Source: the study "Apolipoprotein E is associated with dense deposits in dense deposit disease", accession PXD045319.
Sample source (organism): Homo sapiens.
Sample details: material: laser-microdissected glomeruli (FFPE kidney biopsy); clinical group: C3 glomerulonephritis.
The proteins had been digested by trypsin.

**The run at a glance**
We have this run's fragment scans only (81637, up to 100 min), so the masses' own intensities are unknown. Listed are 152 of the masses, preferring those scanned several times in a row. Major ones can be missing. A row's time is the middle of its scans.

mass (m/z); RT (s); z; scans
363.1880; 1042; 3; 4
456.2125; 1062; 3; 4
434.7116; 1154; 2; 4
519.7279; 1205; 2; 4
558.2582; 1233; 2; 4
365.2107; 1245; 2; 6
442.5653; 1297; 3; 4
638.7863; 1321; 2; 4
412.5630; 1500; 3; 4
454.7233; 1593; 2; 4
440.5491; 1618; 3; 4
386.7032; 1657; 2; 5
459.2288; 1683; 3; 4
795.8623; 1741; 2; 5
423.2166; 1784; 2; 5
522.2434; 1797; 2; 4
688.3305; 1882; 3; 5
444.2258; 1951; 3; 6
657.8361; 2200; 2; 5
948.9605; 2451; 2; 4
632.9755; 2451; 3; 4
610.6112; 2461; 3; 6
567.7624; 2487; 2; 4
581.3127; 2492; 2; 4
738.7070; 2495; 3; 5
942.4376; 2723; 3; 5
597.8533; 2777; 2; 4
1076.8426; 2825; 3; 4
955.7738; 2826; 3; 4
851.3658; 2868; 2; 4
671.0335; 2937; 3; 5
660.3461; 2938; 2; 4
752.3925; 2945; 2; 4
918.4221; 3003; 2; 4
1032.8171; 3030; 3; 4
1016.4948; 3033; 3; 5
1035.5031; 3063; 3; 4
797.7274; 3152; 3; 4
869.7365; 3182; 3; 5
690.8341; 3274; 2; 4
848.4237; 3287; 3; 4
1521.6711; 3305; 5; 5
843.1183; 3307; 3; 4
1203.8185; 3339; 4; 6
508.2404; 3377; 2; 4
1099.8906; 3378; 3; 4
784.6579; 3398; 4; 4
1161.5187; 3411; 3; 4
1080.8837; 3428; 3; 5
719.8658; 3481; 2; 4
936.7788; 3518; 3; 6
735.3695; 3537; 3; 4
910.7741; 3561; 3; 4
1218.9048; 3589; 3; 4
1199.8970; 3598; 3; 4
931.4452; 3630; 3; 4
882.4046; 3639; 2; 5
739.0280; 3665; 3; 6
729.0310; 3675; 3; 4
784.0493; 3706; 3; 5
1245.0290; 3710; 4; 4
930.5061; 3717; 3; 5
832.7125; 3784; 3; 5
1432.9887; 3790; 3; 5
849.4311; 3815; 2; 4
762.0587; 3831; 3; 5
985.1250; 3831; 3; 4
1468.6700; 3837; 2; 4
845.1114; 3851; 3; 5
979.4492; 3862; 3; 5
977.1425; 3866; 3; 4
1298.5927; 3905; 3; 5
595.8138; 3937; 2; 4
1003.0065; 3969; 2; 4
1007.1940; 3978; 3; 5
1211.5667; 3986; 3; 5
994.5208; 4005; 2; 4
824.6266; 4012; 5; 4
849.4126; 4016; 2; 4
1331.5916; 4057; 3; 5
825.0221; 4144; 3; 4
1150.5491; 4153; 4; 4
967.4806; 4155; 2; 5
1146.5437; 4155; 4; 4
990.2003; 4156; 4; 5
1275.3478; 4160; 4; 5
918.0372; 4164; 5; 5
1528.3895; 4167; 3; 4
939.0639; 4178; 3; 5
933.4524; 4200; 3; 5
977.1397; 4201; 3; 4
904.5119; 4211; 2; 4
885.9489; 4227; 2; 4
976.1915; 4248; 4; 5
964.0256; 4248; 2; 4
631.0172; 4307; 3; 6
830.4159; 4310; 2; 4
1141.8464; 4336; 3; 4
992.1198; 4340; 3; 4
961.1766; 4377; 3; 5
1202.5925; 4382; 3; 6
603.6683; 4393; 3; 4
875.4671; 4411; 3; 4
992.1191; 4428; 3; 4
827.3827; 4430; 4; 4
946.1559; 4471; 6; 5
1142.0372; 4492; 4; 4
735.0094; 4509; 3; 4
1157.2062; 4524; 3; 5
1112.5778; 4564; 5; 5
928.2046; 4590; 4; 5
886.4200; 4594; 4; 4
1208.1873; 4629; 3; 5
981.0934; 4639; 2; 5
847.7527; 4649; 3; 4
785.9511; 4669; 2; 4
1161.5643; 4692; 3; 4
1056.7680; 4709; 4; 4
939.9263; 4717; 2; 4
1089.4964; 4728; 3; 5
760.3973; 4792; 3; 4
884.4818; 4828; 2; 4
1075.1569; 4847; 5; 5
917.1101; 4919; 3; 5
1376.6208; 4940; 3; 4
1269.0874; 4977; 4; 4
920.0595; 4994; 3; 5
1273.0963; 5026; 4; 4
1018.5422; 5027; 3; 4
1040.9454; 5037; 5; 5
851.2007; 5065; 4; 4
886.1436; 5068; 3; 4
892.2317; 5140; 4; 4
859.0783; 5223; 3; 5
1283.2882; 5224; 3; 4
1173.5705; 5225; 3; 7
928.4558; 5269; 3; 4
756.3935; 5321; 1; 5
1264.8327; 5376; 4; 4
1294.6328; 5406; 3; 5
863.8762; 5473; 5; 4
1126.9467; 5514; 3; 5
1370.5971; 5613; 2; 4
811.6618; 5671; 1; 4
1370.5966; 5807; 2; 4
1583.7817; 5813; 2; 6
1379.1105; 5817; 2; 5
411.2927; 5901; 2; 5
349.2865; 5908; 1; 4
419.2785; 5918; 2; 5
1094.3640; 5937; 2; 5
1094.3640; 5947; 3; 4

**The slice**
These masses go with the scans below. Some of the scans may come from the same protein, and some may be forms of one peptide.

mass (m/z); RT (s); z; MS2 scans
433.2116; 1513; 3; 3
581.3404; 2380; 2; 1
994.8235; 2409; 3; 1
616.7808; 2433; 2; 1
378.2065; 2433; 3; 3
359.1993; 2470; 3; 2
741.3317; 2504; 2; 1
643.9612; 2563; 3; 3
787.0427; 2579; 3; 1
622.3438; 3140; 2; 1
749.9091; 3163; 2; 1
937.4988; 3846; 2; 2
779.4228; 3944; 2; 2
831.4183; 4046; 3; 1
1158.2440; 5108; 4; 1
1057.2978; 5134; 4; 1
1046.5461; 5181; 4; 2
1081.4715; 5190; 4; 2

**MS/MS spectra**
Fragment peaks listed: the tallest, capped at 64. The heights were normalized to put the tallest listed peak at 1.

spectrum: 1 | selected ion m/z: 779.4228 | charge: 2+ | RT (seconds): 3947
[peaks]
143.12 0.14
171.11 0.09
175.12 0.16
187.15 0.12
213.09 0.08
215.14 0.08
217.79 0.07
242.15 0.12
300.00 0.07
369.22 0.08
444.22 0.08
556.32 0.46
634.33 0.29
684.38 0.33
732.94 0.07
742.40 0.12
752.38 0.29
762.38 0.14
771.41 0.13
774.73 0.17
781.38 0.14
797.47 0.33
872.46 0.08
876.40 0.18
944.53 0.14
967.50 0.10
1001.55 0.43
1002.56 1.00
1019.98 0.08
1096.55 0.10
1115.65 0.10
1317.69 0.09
Ion assignments:
a2: 143.12
b2: 171.11
y1: 175.12
b3: 242.15
b5: 444.22
y6: 556.32
y7: 684.38
y15-NH3++: 742.40
y8: 797.47
y9: 944.53
y10: 1001.55
Top hit: GLASDLGFLQGPGAVR
ID confidence: 0.99
Source protein: Protein crumbs homolog 2 (CRB2, Q5IJ48)

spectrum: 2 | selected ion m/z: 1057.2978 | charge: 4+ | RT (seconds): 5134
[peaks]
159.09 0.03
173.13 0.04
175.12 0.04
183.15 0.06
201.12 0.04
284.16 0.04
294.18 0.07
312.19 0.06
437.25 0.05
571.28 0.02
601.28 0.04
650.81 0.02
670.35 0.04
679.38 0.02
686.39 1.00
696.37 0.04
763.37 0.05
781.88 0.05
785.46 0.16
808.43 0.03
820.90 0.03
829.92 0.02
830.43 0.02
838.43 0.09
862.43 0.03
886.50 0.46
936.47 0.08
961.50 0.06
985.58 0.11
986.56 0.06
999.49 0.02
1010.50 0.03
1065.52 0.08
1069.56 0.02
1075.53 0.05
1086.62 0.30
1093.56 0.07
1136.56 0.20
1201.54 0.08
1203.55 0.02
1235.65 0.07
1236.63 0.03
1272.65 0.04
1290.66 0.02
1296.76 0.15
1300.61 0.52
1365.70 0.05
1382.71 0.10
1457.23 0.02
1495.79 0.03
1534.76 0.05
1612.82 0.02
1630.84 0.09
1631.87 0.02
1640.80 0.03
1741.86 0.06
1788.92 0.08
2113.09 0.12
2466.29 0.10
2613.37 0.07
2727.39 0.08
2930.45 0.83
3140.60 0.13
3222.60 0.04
Ion assignments:
a2: 173.13
y1: 175.12
b2: 201.12
b3-H2O: 284.16
PIT-H2O internal: 294.18
PIT internal: 312.19
PSGVTE internal: 571.28
b12++: 601.28
b13++: 650.81
y6: 686.39
b7: 696.37
y7: 785.46
b17++: 820.90
y8: 886.50
y9: 985.58
b10: 999.49
b22-H2O++: 1075.53
y10: 1086.62
b12: 1201.54
y12: 1296.76
b13: 1300.61
b28-NH3++: 1457.23
b31-NH3++: 1612.82
b17: 1640.80
b18: 1741.86
b24: 2466.29
b25: 2613.37
b28: 2930.45
b30: 3140.60
Top hit: VTTVASHTSDSDVPSGVTEVVVK[Carbamidomethyl]LFDSDPITVTVPVEVSR
ID confidence: 0.25
Runners-up: VTTVASHTSDSDVPSGVTE[Carbamidomethyl]VVVKLFDSDPITVTVPVEVSR (confidence 0.05)
Positional isomers that this scan does not fully resolve.
Source protein: Clusterin (CLU, P10909), if the peptide is right

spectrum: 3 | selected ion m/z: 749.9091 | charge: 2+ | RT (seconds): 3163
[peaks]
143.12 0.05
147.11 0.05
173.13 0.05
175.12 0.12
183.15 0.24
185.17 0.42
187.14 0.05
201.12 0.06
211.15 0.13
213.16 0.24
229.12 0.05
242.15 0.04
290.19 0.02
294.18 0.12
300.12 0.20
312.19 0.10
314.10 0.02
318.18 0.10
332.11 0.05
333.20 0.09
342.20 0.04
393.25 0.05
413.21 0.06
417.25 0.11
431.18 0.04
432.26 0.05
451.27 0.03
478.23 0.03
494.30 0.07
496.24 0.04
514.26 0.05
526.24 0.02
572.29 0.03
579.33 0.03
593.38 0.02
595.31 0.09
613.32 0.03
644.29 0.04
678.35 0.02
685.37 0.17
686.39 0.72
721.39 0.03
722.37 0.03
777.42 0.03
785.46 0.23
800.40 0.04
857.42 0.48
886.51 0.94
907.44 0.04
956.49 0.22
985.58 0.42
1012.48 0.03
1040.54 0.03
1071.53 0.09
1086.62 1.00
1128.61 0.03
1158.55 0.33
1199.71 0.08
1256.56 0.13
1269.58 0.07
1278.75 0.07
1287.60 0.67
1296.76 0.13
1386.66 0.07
Ion assignments:
TV-CO internal: 173.13
y1: 175.12
PI-CO internal: 183.15
TV internal: 201.12
PI internal: 211.15
VE internal: 229.12
PIT-H2O internal: 294.18
b3: 300.12
PIT internal: 312.19
b4: 413.21
b5-H2O: 496.24
b5: 514.26
b6-H2O: 595.31
b6: 613.32
y6: 686.39
y7: 785.46
y8: 886.51
y9: 985.58
y10: 1086.62
y11: 1199.71
y12-H2O: 1278.75
y12: 1296.76
Top hit: SDPITVTVPVEVSR
ID confidence: 0.99
Source protein: Clusterin (CLU, P10909)

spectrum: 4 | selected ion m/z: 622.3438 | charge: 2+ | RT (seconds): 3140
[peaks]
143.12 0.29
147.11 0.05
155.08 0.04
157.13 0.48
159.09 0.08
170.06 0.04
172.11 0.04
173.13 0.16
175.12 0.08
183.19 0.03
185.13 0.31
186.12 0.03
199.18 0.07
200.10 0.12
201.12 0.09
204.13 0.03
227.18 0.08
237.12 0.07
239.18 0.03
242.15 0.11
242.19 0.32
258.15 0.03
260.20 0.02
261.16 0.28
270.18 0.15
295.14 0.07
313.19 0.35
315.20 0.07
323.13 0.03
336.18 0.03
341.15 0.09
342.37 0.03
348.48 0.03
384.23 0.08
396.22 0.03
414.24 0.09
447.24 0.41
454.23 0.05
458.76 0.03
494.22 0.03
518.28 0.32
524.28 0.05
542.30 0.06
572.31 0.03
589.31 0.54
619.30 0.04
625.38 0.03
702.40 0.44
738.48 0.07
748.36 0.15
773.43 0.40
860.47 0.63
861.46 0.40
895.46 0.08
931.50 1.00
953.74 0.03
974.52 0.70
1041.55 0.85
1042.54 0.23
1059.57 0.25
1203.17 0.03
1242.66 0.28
Ion assignments:
y1: 147.11
a2: 157.13
imm W: 159.09
QA-CO internal: 172.11
b2: 185.13
y2-H2O: 186.12
QA internal: 200.10
y2: 204.13
LQ internal: 242.15
y3: 261.16
b3: 313.19
b4: 384.23
y4: 447.24
b5-NH3: 454.23
y5: 518.28
b6: 542.30
y6: 589.31
y7: 702.40
y8: 773.43
y9: 860.47
y10: 931.50
y11-H2O: 1041.55
y11-NH3: 1042.54
y11: 1059.57
Top hit: ALQASALAAWGGK
ID confidence: 0.99
Source protein: Fructose-bisphosphate aldolase B (ALDOB, P05062)

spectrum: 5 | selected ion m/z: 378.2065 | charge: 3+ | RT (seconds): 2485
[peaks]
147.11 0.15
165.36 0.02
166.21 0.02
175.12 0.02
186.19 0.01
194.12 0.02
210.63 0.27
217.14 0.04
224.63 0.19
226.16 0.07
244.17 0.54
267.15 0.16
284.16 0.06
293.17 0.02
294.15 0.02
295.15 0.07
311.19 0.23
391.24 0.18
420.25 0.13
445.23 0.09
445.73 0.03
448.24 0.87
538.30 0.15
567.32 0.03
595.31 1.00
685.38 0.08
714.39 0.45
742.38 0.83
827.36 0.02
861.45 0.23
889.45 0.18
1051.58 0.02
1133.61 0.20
Ion assignments:
y1: 147.11
b3++: 224.63
y2-H2O: 226.16
y2: 244.17
FF-CO internal: 267.15
b2-H2O: 293.17
FF internal: 295.15
b2: 311.19
y3: 391.24
a3: 420.25
b6++: 445.23
b3: 448.24
y4: 538.30
a4: 567.32
b4: 595.31
y5: 685.38
a5: 714.39
b5: 742.38
a6: 861.45
b6: 889.45
Top hit: [Carbamidomethyl]-RPHFFFPK
ID confidence: 0.70
Source protein: Clusterin (CLU, P10909), if the peptide is right

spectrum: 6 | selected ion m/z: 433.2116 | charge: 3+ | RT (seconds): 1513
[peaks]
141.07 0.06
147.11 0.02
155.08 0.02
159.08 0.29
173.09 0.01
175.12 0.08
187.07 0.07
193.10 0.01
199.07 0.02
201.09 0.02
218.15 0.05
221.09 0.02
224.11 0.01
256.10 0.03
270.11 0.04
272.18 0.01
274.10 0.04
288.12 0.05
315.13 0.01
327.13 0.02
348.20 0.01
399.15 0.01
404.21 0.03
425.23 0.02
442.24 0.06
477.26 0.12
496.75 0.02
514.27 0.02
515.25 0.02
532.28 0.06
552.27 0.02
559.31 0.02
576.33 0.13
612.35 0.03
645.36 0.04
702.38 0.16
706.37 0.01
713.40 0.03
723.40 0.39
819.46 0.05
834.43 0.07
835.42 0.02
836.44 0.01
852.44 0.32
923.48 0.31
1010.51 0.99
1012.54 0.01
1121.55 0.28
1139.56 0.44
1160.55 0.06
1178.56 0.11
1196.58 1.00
Ion assignments:
b2-H2O: 141.07
y1: 147.11
b2: 159.08
GE internal: 187.07
b3-H2O: 270.11
b3: 288.12
y8-H2O++: 496.75
y8: 1010.51
y9-H2O: 1121.55
y9: 1139.56
y10-H2O: 1178.56
y10: 1196.58
Top hit: TGELYTWGWGK
ID confidence: 0.35
Source protein: RCC1 domain-containing protein 1 (RCCD1, A6NED2), if the peptide is right

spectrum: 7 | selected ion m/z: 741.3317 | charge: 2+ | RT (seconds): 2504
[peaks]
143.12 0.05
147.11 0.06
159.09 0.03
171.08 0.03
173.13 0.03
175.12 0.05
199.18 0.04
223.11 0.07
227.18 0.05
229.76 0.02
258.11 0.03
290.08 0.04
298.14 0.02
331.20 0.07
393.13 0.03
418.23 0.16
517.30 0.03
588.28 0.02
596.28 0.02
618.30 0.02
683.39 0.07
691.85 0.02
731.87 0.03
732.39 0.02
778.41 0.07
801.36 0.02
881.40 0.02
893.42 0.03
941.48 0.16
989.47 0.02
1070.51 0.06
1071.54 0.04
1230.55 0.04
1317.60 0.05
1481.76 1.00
Ion assignments: nothing assigned
Top hit: unassigned

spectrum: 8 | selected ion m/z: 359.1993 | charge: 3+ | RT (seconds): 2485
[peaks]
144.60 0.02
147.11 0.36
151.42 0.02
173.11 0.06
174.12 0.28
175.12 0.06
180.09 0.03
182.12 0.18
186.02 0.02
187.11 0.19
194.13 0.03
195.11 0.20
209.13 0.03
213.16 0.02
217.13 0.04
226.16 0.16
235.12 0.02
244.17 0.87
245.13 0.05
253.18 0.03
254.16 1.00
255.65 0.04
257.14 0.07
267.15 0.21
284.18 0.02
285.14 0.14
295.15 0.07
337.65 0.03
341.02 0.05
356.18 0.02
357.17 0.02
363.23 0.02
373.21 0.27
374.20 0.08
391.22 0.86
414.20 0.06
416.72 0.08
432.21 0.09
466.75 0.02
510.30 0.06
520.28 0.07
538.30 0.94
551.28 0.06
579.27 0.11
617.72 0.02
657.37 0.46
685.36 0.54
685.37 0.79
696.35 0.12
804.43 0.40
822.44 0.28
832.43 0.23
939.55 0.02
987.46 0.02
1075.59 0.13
Ion assignments:
y1: 147.11
b3-H2O++: 187.11
FP-CO internal: 217.13
y2-H2O: 226.16
PH internal: 235.12
y2: 244.17
FP internal: 245.13
b2: 254.16
HF-CO internal: 257.14
FF-CO internal: 267.15
HF internal: 285.14
FF internal: 295.15
a3: 363.23
b3-H2O: 373.21
b3: 391.22
b6++: 416.72
HFF internal: 432.21
b4-H2O: 520.28
b4: 538.30
HFFF internal: 579.27
a5: 657.37
b5: 685.36
a6: 804.43
y6: 822.44
b6: 832.43
precursor: 1075.59
Top hit: RPHFFFPK
ID confidence: 0.99
Source protein: Clusterin (CLU, P10909)

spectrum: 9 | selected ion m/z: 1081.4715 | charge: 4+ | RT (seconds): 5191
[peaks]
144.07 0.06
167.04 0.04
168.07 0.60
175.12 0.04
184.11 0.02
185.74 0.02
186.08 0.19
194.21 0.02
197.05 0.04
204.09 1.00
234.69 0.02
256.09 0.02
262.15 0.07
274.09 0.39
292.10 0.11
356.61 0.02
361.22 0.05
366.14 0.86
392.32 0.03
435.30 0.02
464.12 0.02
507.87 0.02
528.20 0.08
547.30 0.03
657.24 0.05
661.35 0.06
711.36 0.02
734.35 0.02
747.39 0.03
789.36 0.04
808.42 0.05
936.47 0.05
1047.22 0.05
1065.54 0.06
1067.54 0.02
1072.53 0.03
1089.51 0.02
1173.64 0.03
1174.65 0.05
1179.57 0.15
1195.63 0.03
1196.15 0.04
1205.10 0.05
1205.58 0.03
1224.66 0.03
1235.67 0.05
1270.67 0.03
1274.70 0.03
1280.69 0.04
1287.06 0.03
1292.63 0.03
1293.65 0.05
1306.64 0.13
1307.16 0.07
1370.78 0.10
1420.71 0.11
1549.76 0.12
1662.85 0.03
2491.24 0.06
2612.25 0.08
Ion assignments:
ox HexNAc fragment: 144.07
ox HexNAc-2H2O: 168.07
y1: 175.12
ox HexNAc-H2O: 186.08
ox HexNAc: 204.09
y2: 262.15
ox NeuAc-H2O: 274.09
ox NeuAc: 292.10
y3: 361.22
ox HexHexNAc: 366.14
ox Hex2HexNAc: 528.20
y4: 547.30
ox HexHexNAcNeuAc: 657.24
y5: 661.35
y6: 808.42
y7: 936.47
y9: 1179.57
Y0++: 1205.10
y10: 1292.63
Y1++: 1306.64
y11: 1420.71
y12: 1549.76
y13: 1662.85
Y1: 2612.25
Top hit: MLN[Glycan:HexNAc4Hex5NeuAc1]TSSLLEQLNEQFNWVSR
ID confidence: 0.90
Source protein: Clusterin (CLU, P10909)

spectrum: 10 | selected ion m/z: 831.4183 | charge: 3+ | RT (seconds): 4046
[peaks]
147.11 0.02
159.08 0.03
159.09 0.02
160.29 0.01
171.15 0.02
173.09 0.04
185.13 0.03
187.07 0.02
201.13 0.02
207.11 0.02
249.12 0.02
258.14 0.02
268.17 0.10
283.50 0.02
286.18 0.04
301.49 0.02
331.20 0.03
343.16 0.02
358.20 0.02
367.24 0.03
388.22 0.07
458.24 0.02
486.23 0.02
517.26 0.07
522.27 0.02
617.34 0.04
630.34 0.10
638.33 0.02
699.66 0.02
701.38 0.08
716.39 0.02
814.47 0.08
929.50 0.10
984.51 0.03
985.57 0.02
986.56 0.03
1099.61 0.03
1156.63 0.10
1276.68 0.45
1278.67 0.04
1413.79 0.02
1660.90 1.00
Ion assignments:
y1: 147.11
b2: 173.09
y3: 331.20
y4: 388.22
y5: 517.26
b5: 522.27
b6-H2O: 617.34
y6: 630.34
y7: 701.38
b7-H2O: 716.39
y8: 814.47
y9: 929.50
y11: 1099.61
y12: 1156.63
Top hit: TATFTIVTEDAGEGGLDLAIEGPSK
ID confidence: 0.90
Source protein: Filamin-B (FLNB, O75369)

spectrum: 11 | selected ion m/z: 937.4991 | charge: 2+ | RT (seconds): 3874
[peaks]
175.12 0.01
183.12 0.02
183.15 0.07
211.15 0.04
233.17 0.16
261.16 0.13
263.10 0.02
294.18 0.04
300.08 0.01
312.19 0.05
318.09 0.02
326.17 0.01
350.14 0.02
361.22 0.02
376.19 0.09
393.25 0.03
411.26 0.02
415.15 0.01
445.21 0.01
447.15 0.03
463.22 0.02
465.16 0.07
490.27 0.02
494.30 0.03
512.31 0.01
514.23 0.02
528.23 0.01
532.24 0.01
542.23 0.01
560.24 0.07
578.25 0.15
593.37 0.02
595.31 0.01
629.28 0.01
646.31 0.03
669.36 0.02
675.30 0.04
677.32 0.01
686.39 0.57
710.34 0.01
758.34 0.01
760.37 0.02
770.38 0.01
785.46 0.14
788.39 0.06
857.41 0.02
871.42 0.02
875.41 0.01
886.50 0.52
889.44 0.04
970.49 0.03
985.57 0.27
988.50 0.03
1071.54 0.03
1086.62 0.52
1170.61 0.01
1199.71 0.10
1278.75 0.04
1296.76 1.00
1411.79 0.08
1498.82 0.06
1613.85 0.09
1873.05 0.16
Compared with scan 3, the neutral mass is about 375.18 Da heavier. Recurring here: scan 3's y1, y6, y7, y8, y9, y10, y11 and y12. Shifted by that mass: that scan's b3 to 675.30 (b6 here), b4 to 788.39 (b7 here), b5 to 889.44 (b8 here), b6 to 988.50 (b9 here).
Ion assignments:
y1: 175.12
PI-CO internal: 183.15
PI internal: 211.15
a2: 233.17
b2: 261.16
FD internal: 263.10
PIT-H2O internal: 294.18
DSD-H2O internal: 300.08
PIT internal: 312.19
DSD internal: 318.09
DPI internal: 326.17
FDS internal: 350.14
y3: 361.22
b3: 376.19
PITV internal: 411.26
DSDP internal: 415.15
b4-H2O: 445.21
b4: 463.22
FDSD internal: 465.16
y4: 490.27
PITVT internal: 512.31
b5-H2O: 560.24
b5: 578.25
y6-NH3: 669.36
b6: 675.30
y6: 686.39
b7-H2O: 770.38
y7: 785.46
b7: 788.39
b8-H2O: 871.42
y8: 886.50
b8: 889.44
b9-H2O: 970.49
y9: 985.57
b9: 988.50
b10-H2O: 1071.54
y10: 1086.62
b11-H2O: 1170.61
y11: 1199.71
y12-H2O: 1278.75
y12: 1296.76
y13: 1411.79
y14: 1498.82
y15: 1613.85
Top hit: LFDSDPITVTVPVEVSR
ID confidence: 0.99
Source protein: Clusterin (CLU, P10909)

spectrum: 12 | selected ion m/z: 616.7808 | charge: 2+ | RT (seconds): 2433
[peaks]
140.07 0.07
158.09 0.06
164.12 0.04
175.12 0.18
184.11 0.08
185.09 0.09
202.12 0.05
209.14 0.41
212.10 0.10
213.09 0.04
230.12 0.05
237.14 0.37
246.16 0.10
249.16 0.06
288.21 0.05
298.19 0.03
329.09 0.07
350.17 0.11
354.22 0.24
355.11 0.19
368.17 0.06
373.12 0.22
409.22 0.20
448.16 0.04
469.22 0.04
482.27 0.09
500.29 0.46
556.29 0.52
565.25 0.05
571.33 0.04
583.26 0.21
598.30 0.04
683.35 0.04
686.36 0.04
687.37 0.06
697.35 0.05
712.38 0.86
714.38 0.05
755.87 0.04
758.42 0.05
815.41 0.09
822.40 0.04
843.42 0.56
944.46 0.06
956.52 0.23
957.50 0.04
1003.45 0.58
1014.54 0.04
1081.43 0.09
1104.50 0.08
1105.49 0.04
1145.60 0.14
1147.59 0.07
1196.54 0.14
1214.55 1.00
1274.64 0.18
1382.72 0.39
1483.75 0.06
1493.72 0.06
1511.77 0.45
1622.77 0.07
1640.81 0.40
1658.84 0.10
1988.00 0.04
Ion assignments:
y1-NH3: 158.09
y1: 175.12
a2: 202.12
b2-H2O: 212.10
b2-NH3: 213.09
b2: 230.12
y2: 246.16
b3-NH3: 373.12
y3: 409.22
y4: 556.29
y5: 712.38
y6: 843.42
y7: 1003.45
y8: 1104.50
Top hit: QTC[Carbamidomethyl]MK[Formyl]FYAR
ID confidence: 0.90
Source protein: Clusterin (CLU, P10909)

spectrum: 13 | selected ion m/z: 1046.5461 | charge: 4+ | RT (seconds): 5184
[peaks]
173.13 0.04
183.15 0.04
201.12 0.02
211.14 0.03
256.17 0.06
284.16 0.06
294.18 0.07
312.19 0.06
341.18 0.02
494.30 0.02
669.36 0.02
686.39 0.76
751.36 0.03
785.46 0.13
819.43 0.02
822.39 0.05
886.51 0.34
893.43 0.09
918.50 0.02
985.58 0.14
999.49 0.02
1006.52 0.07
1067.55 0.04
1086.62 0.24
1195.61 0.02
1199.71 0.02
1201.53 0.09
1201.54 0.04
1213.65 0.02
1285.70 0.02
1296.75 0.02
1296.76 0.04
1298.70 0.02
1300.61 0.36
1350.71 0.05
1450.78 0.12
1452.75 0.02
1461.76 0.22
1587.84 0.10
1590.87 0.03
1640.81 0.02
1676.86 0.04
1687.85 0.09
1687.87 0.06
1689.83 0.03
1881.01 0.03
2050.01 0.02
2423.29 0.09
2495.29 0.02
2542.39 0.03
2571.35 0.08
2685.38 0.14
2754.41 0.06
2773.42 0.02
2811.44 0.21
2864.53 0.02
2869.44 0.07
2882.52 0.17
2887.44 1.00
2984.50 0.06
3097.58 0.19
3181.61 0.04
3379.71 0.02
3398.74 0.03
Ion assignments:
a2: 173.13
PI-CO internal: 183.15
b2: 201.12
PI internal: 211.14
b3-H2O: 284.16
VPSG internal: 341.18
y6-NH3: 669.36
y6: 686.39
y7: 785.46
y8: 886.51
y9: 985.58
y10: 1086.62
y11: 1199.71
b12: 1201.53
y12: 1296.75
b13: 1300.61
b24: 2423.29
b26: 2685.38
b27-H2O: 2754.41
b28-H2O: 2869.44
b28: 2887.44
b29: 2984.50
b30: 3097.58
b31-NH3: 3181.61
b33: 3398.74
Top hit: VTTVASHTSDSDVPSGVTEVVVK[Methyl]LFDSDPITVTVPVEVSR
ID confidence: 0.25
Runners-up: VTTVASHTSDSDVPSGVTE[Methyl]VVVKLFDSDPITVTVPVEVSR (confidence 0.05)
Positional isomers that this scan does not fully resolve.
Source protein: Clusterin (CLU, P10909), if the peptide is right

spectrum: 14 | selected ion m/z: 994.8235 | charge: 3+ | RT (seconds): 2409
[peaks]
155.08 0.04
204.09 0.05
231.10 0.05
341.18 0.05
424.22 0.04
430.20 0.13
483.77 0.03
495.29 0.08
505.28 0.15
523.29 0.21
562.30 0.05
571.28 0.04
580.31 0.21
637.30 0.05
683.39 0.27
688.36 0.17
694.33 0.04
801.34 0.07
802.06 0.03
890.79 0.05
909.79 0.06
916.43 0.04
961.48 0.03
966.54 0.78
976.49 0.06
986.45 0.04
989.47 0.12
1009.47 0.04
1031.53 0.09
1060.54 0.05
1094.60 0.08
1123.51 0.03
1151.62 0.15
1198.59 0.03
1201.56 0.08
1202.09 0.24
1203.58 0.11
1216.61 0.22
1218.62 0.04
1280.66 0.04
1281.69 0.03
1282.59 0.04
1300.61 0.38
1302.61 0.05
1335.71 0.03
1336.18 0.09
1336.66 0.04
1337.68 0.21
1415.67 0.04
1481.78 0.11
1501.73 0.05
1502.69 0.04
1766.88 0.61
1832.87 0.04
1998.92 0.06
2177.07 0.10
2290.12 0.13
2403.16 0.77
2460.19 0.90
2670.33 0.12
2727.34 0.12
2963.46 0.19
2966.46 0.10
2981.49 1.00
Ion assignments: nothing assigned
Top hit: not identified

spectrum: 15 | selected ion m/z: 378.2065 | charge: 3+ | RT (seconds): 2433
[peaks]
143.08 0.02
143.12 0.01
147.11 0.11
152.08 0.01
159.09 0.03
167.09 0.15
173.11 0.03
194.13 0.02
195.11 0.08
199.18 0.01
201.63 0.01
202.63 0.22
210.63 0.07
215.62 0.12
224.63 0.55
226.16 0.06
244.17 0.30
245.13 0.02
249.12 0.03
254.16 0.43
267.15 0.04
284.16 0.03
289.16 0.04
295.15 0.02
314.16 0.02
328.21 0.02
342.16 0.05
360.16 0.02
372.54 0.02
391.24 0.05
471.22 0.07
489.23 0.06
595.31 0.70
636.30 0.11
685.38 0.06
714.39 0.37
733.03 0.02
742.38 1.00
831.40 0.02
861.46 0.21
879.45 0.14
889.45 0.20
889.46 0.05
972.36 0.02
Relative to scan 8, the neutral mass is about 57.02 Da heavier. Recurring here: scan 8's b2, y1 and y2. Shifted by that mass: that scan's b4 to 595.31, b5 to 742.38, b6 to 889.45, y6 to 879.45.
Ion assignments:
y1: 147.11
b3-H2O++: 215.62
b3++: 224.63
y2-H2O: 226.16
y2: 244.17
FP internal: 245.13
b2: 254.16
b4-H2O++: 289.16
H[Carbamidomethyl]F-CO internal: 314.16
H[Carbamidomethyl]F internal: 342.16
precursor-NH3+++: 372.54
y3: 391.24
H[Carbamidomethyl]FF internal: 489.23
b4: 595.31
H[Carbamidomethyl]FFF internal: 636.30
y5: 685.38
a5: 714.39
b5: 742.38
a6: 861.46
y6: 879.45
b6: 889.45
Top hit: RPH[Carbamidomethyl]FFFPK
ID confidence: 0.75
Runners-up: [Carbamidomethyl]-RPHFFFPK (confidence 0.10)
Positional isomers that this scan does not fully resolve.
Source protein: Clusterin (CLU, P10909)

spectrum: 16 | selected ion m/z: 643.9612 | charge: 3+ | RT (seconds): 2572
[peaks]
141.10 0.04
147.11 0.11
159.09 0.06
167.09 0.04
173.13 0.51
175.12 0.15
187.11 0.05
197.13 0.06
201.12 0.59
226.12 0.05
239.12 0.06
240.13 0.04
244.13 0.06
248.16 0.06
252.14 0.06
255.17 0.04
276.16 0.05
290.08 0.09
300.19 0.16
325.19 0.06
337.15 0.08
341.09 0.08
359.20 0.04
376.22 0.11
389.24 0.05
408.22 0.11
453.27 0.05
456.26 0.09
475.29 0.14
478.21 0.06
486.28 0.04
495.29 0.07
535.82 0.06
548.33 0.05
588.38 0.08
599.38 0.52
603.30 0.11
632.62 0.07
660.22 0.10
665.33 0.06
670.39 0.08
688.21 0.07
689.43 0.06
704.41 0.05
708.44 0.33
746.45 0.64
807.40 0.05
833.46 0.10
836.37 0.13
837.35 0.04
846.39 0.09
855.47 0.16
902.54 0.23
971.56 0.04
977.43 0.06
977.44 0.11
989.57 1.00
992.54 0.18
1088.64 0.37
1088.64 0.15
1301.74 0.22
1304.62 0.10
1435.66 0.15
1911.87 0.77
Ion assignments:
y1: 175.12
b2-H2O: 239.12
b4-NH3: 478.21
y4: 603.30
b7-H2O: 836.37
b7-NH3: 837.35
y6: 846.39
y7: 977.43
y10: 1304.62
y11: 1435.66
Top hit: QQTHMLDVMQDH[Carbamidomethyl]FSR
ID confidence: 0.40
Source protein: Clusterin (CLU, P10909), if the peptide is right

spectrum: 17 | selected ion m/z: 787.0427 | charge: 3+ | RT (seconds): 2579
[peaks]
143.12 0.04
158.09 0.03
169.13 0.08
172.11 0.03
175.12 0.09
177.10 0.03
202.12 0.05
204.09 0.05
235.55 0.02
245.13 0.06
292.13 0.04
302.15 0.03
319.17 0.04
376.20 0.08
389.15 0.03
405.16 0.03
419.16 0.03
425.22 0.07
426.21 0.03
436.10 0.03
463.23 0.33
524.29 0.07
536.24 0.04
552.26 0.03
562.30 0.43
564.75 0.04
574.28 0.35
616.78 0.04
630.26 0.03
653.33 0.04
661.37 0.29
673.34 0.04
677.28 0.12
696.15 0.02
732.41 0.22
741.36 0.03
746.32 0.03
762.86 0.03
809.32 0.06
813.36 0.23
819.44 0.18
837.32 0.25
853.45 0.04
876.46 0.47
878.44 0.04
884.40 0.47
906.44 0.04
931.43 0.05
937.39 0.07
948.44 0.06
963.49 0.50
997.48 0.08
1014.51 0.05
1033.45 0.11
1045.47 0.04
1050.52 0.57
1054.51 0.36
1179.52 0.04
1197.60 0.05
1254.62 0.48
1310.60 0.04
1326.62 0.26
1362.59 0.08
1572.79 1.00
Ion assignments: nothing assigned
Top hit: none found

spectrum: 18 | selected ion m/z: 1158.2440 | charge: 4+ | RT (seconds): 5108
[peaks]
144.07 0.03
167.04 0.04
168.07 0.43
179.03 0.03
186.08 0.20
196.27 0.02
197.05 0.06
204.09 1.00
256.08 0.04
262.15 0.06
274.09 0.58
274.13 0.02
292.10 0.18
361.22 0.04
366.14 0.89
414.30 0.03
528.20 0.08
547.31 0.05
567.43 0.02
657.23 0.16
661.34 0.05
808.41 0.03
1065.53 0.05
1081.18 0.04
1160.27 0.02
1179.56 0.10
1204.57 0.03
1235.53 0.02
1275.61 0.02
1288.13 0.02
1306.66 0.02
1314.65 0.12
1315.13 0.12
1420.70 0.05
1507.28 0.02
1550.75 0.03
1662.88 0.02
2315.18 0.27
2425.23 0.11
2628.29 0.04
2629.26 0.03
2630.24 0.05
Ion assignments:
ox HexNAc fragment: 144.07
ox HexNAc-2H2O: 168.07
ox HexNAc-H2O: 186.08
ox HexNAc: 204.09
y2: 262.15
ox NeuAc-H2O: 274.09
ox NeuAc: 292.10
y3: 361.22
ox HexHexNAc: 366.14
ox Hex2HexNAc: 528.20
y4: 547.31
ox HexHexNAcNeuAc: 657.23
y5: 661.34
y6: 808.41
y8: 1065.53
y9: 1179.56
y10-NH3: 1275.61
Y1++: 1314.65
y11: 1420.70
Y0: 2425.23
Y1: 2628.29
Top hit: M[Oxidation]LN[Glycan:HexNAc4Hex5NeuAc2]TSSLLEQLNEQFNWVSR
ID confidence: 0.90
Source protein: Clusterin (CLU, P10909)

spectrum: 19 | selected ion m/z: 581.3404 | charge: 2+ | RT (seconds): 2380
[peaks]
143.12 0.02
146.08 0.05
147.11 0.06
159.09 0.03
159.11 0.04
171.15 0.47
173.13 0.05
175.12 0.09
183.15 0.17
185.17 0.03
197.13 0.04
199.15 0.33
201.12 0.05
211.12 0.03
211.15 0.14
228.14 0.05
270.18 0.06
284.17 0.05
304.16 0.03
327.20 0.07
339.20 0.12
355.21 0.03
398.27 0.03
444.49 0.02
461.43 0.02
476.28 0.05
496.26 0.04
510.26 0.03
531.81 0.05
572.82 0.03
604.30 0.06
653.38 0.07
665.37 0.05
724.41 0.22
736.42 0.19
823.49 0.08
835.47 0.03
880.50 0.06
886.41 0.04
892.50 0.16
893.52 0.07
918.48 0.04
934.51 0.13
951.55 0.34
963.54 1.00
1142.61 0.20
Ion assignments: nothing assigned
Top hit: no confident match

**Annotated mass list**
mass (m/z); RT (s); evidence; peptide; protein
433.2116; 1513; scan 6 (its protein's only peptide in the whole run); TGELYTWGWGK (only a guess); RCCD1, if the peptide is right (rests on one peptide)
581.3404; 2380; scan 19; not assigned; -
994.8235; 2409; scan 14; not assigned; -
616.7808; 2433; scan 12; QTC[Carbamidomethyl]MK[Formyl]FYAR; CLU
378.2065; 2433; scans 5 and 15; RPH[Carbamidomethyl]FFFPK (site uncertain); CLU
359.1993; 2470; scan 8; RPHFFFPK; CLU
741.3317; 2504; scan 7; not assigned; -
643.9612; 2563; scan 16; QQTHMLDVMQDH[Carbamidomethyl]FSR (only a guess); CLU, if the peptide is right
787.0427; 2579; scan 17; not assigned; -
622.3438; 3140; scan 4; ALQASALAAWGGK; ALDOB
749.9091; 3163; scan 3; SDPITVTVPVEVSR; CLU
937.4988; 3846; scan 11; LFDSDPITVTVPVEVSR; CLU
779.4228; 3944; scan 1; GLASDLGFLQGPGAVR; CRB2
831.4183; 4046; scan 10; TATFTIVTEDAGEGGLDLAIEGPSK; FLNB
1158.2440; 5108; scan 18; M[Oxidation]LN[Glycan:HexNAc4Hex5NeuAc2]TSSLLEQLNEQFNWVSR; CLU
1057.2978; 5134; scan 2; VTTVASHTSDSDVPSGVTEVVVK[Carbamidomethyl]LFDSDPITVTVPVEVSR (only a guess); CLU, if the peptide is right
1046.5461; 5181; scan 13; VTTVASHTSDSDVPSGVTEVVVK[Methyl]LFDSDPITVTVPVEVSR (only a guess); CLU, if the peptide is right
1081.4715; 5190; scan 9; MLN[Glycan:HexNAc4Hex5NeuAc1]TSSLLEQLNEQFNWVSR; CLU

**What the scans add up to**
- Scans 3, 8, 9, 11, 12, 15 and 18: 5 peptides of Clusterin (CLU, P10909). These scans cover residues 119-127, 215-222, 352-371 and 409-425 of its 449 residues. Scans 2, 5, 13 and 16 may belong here too.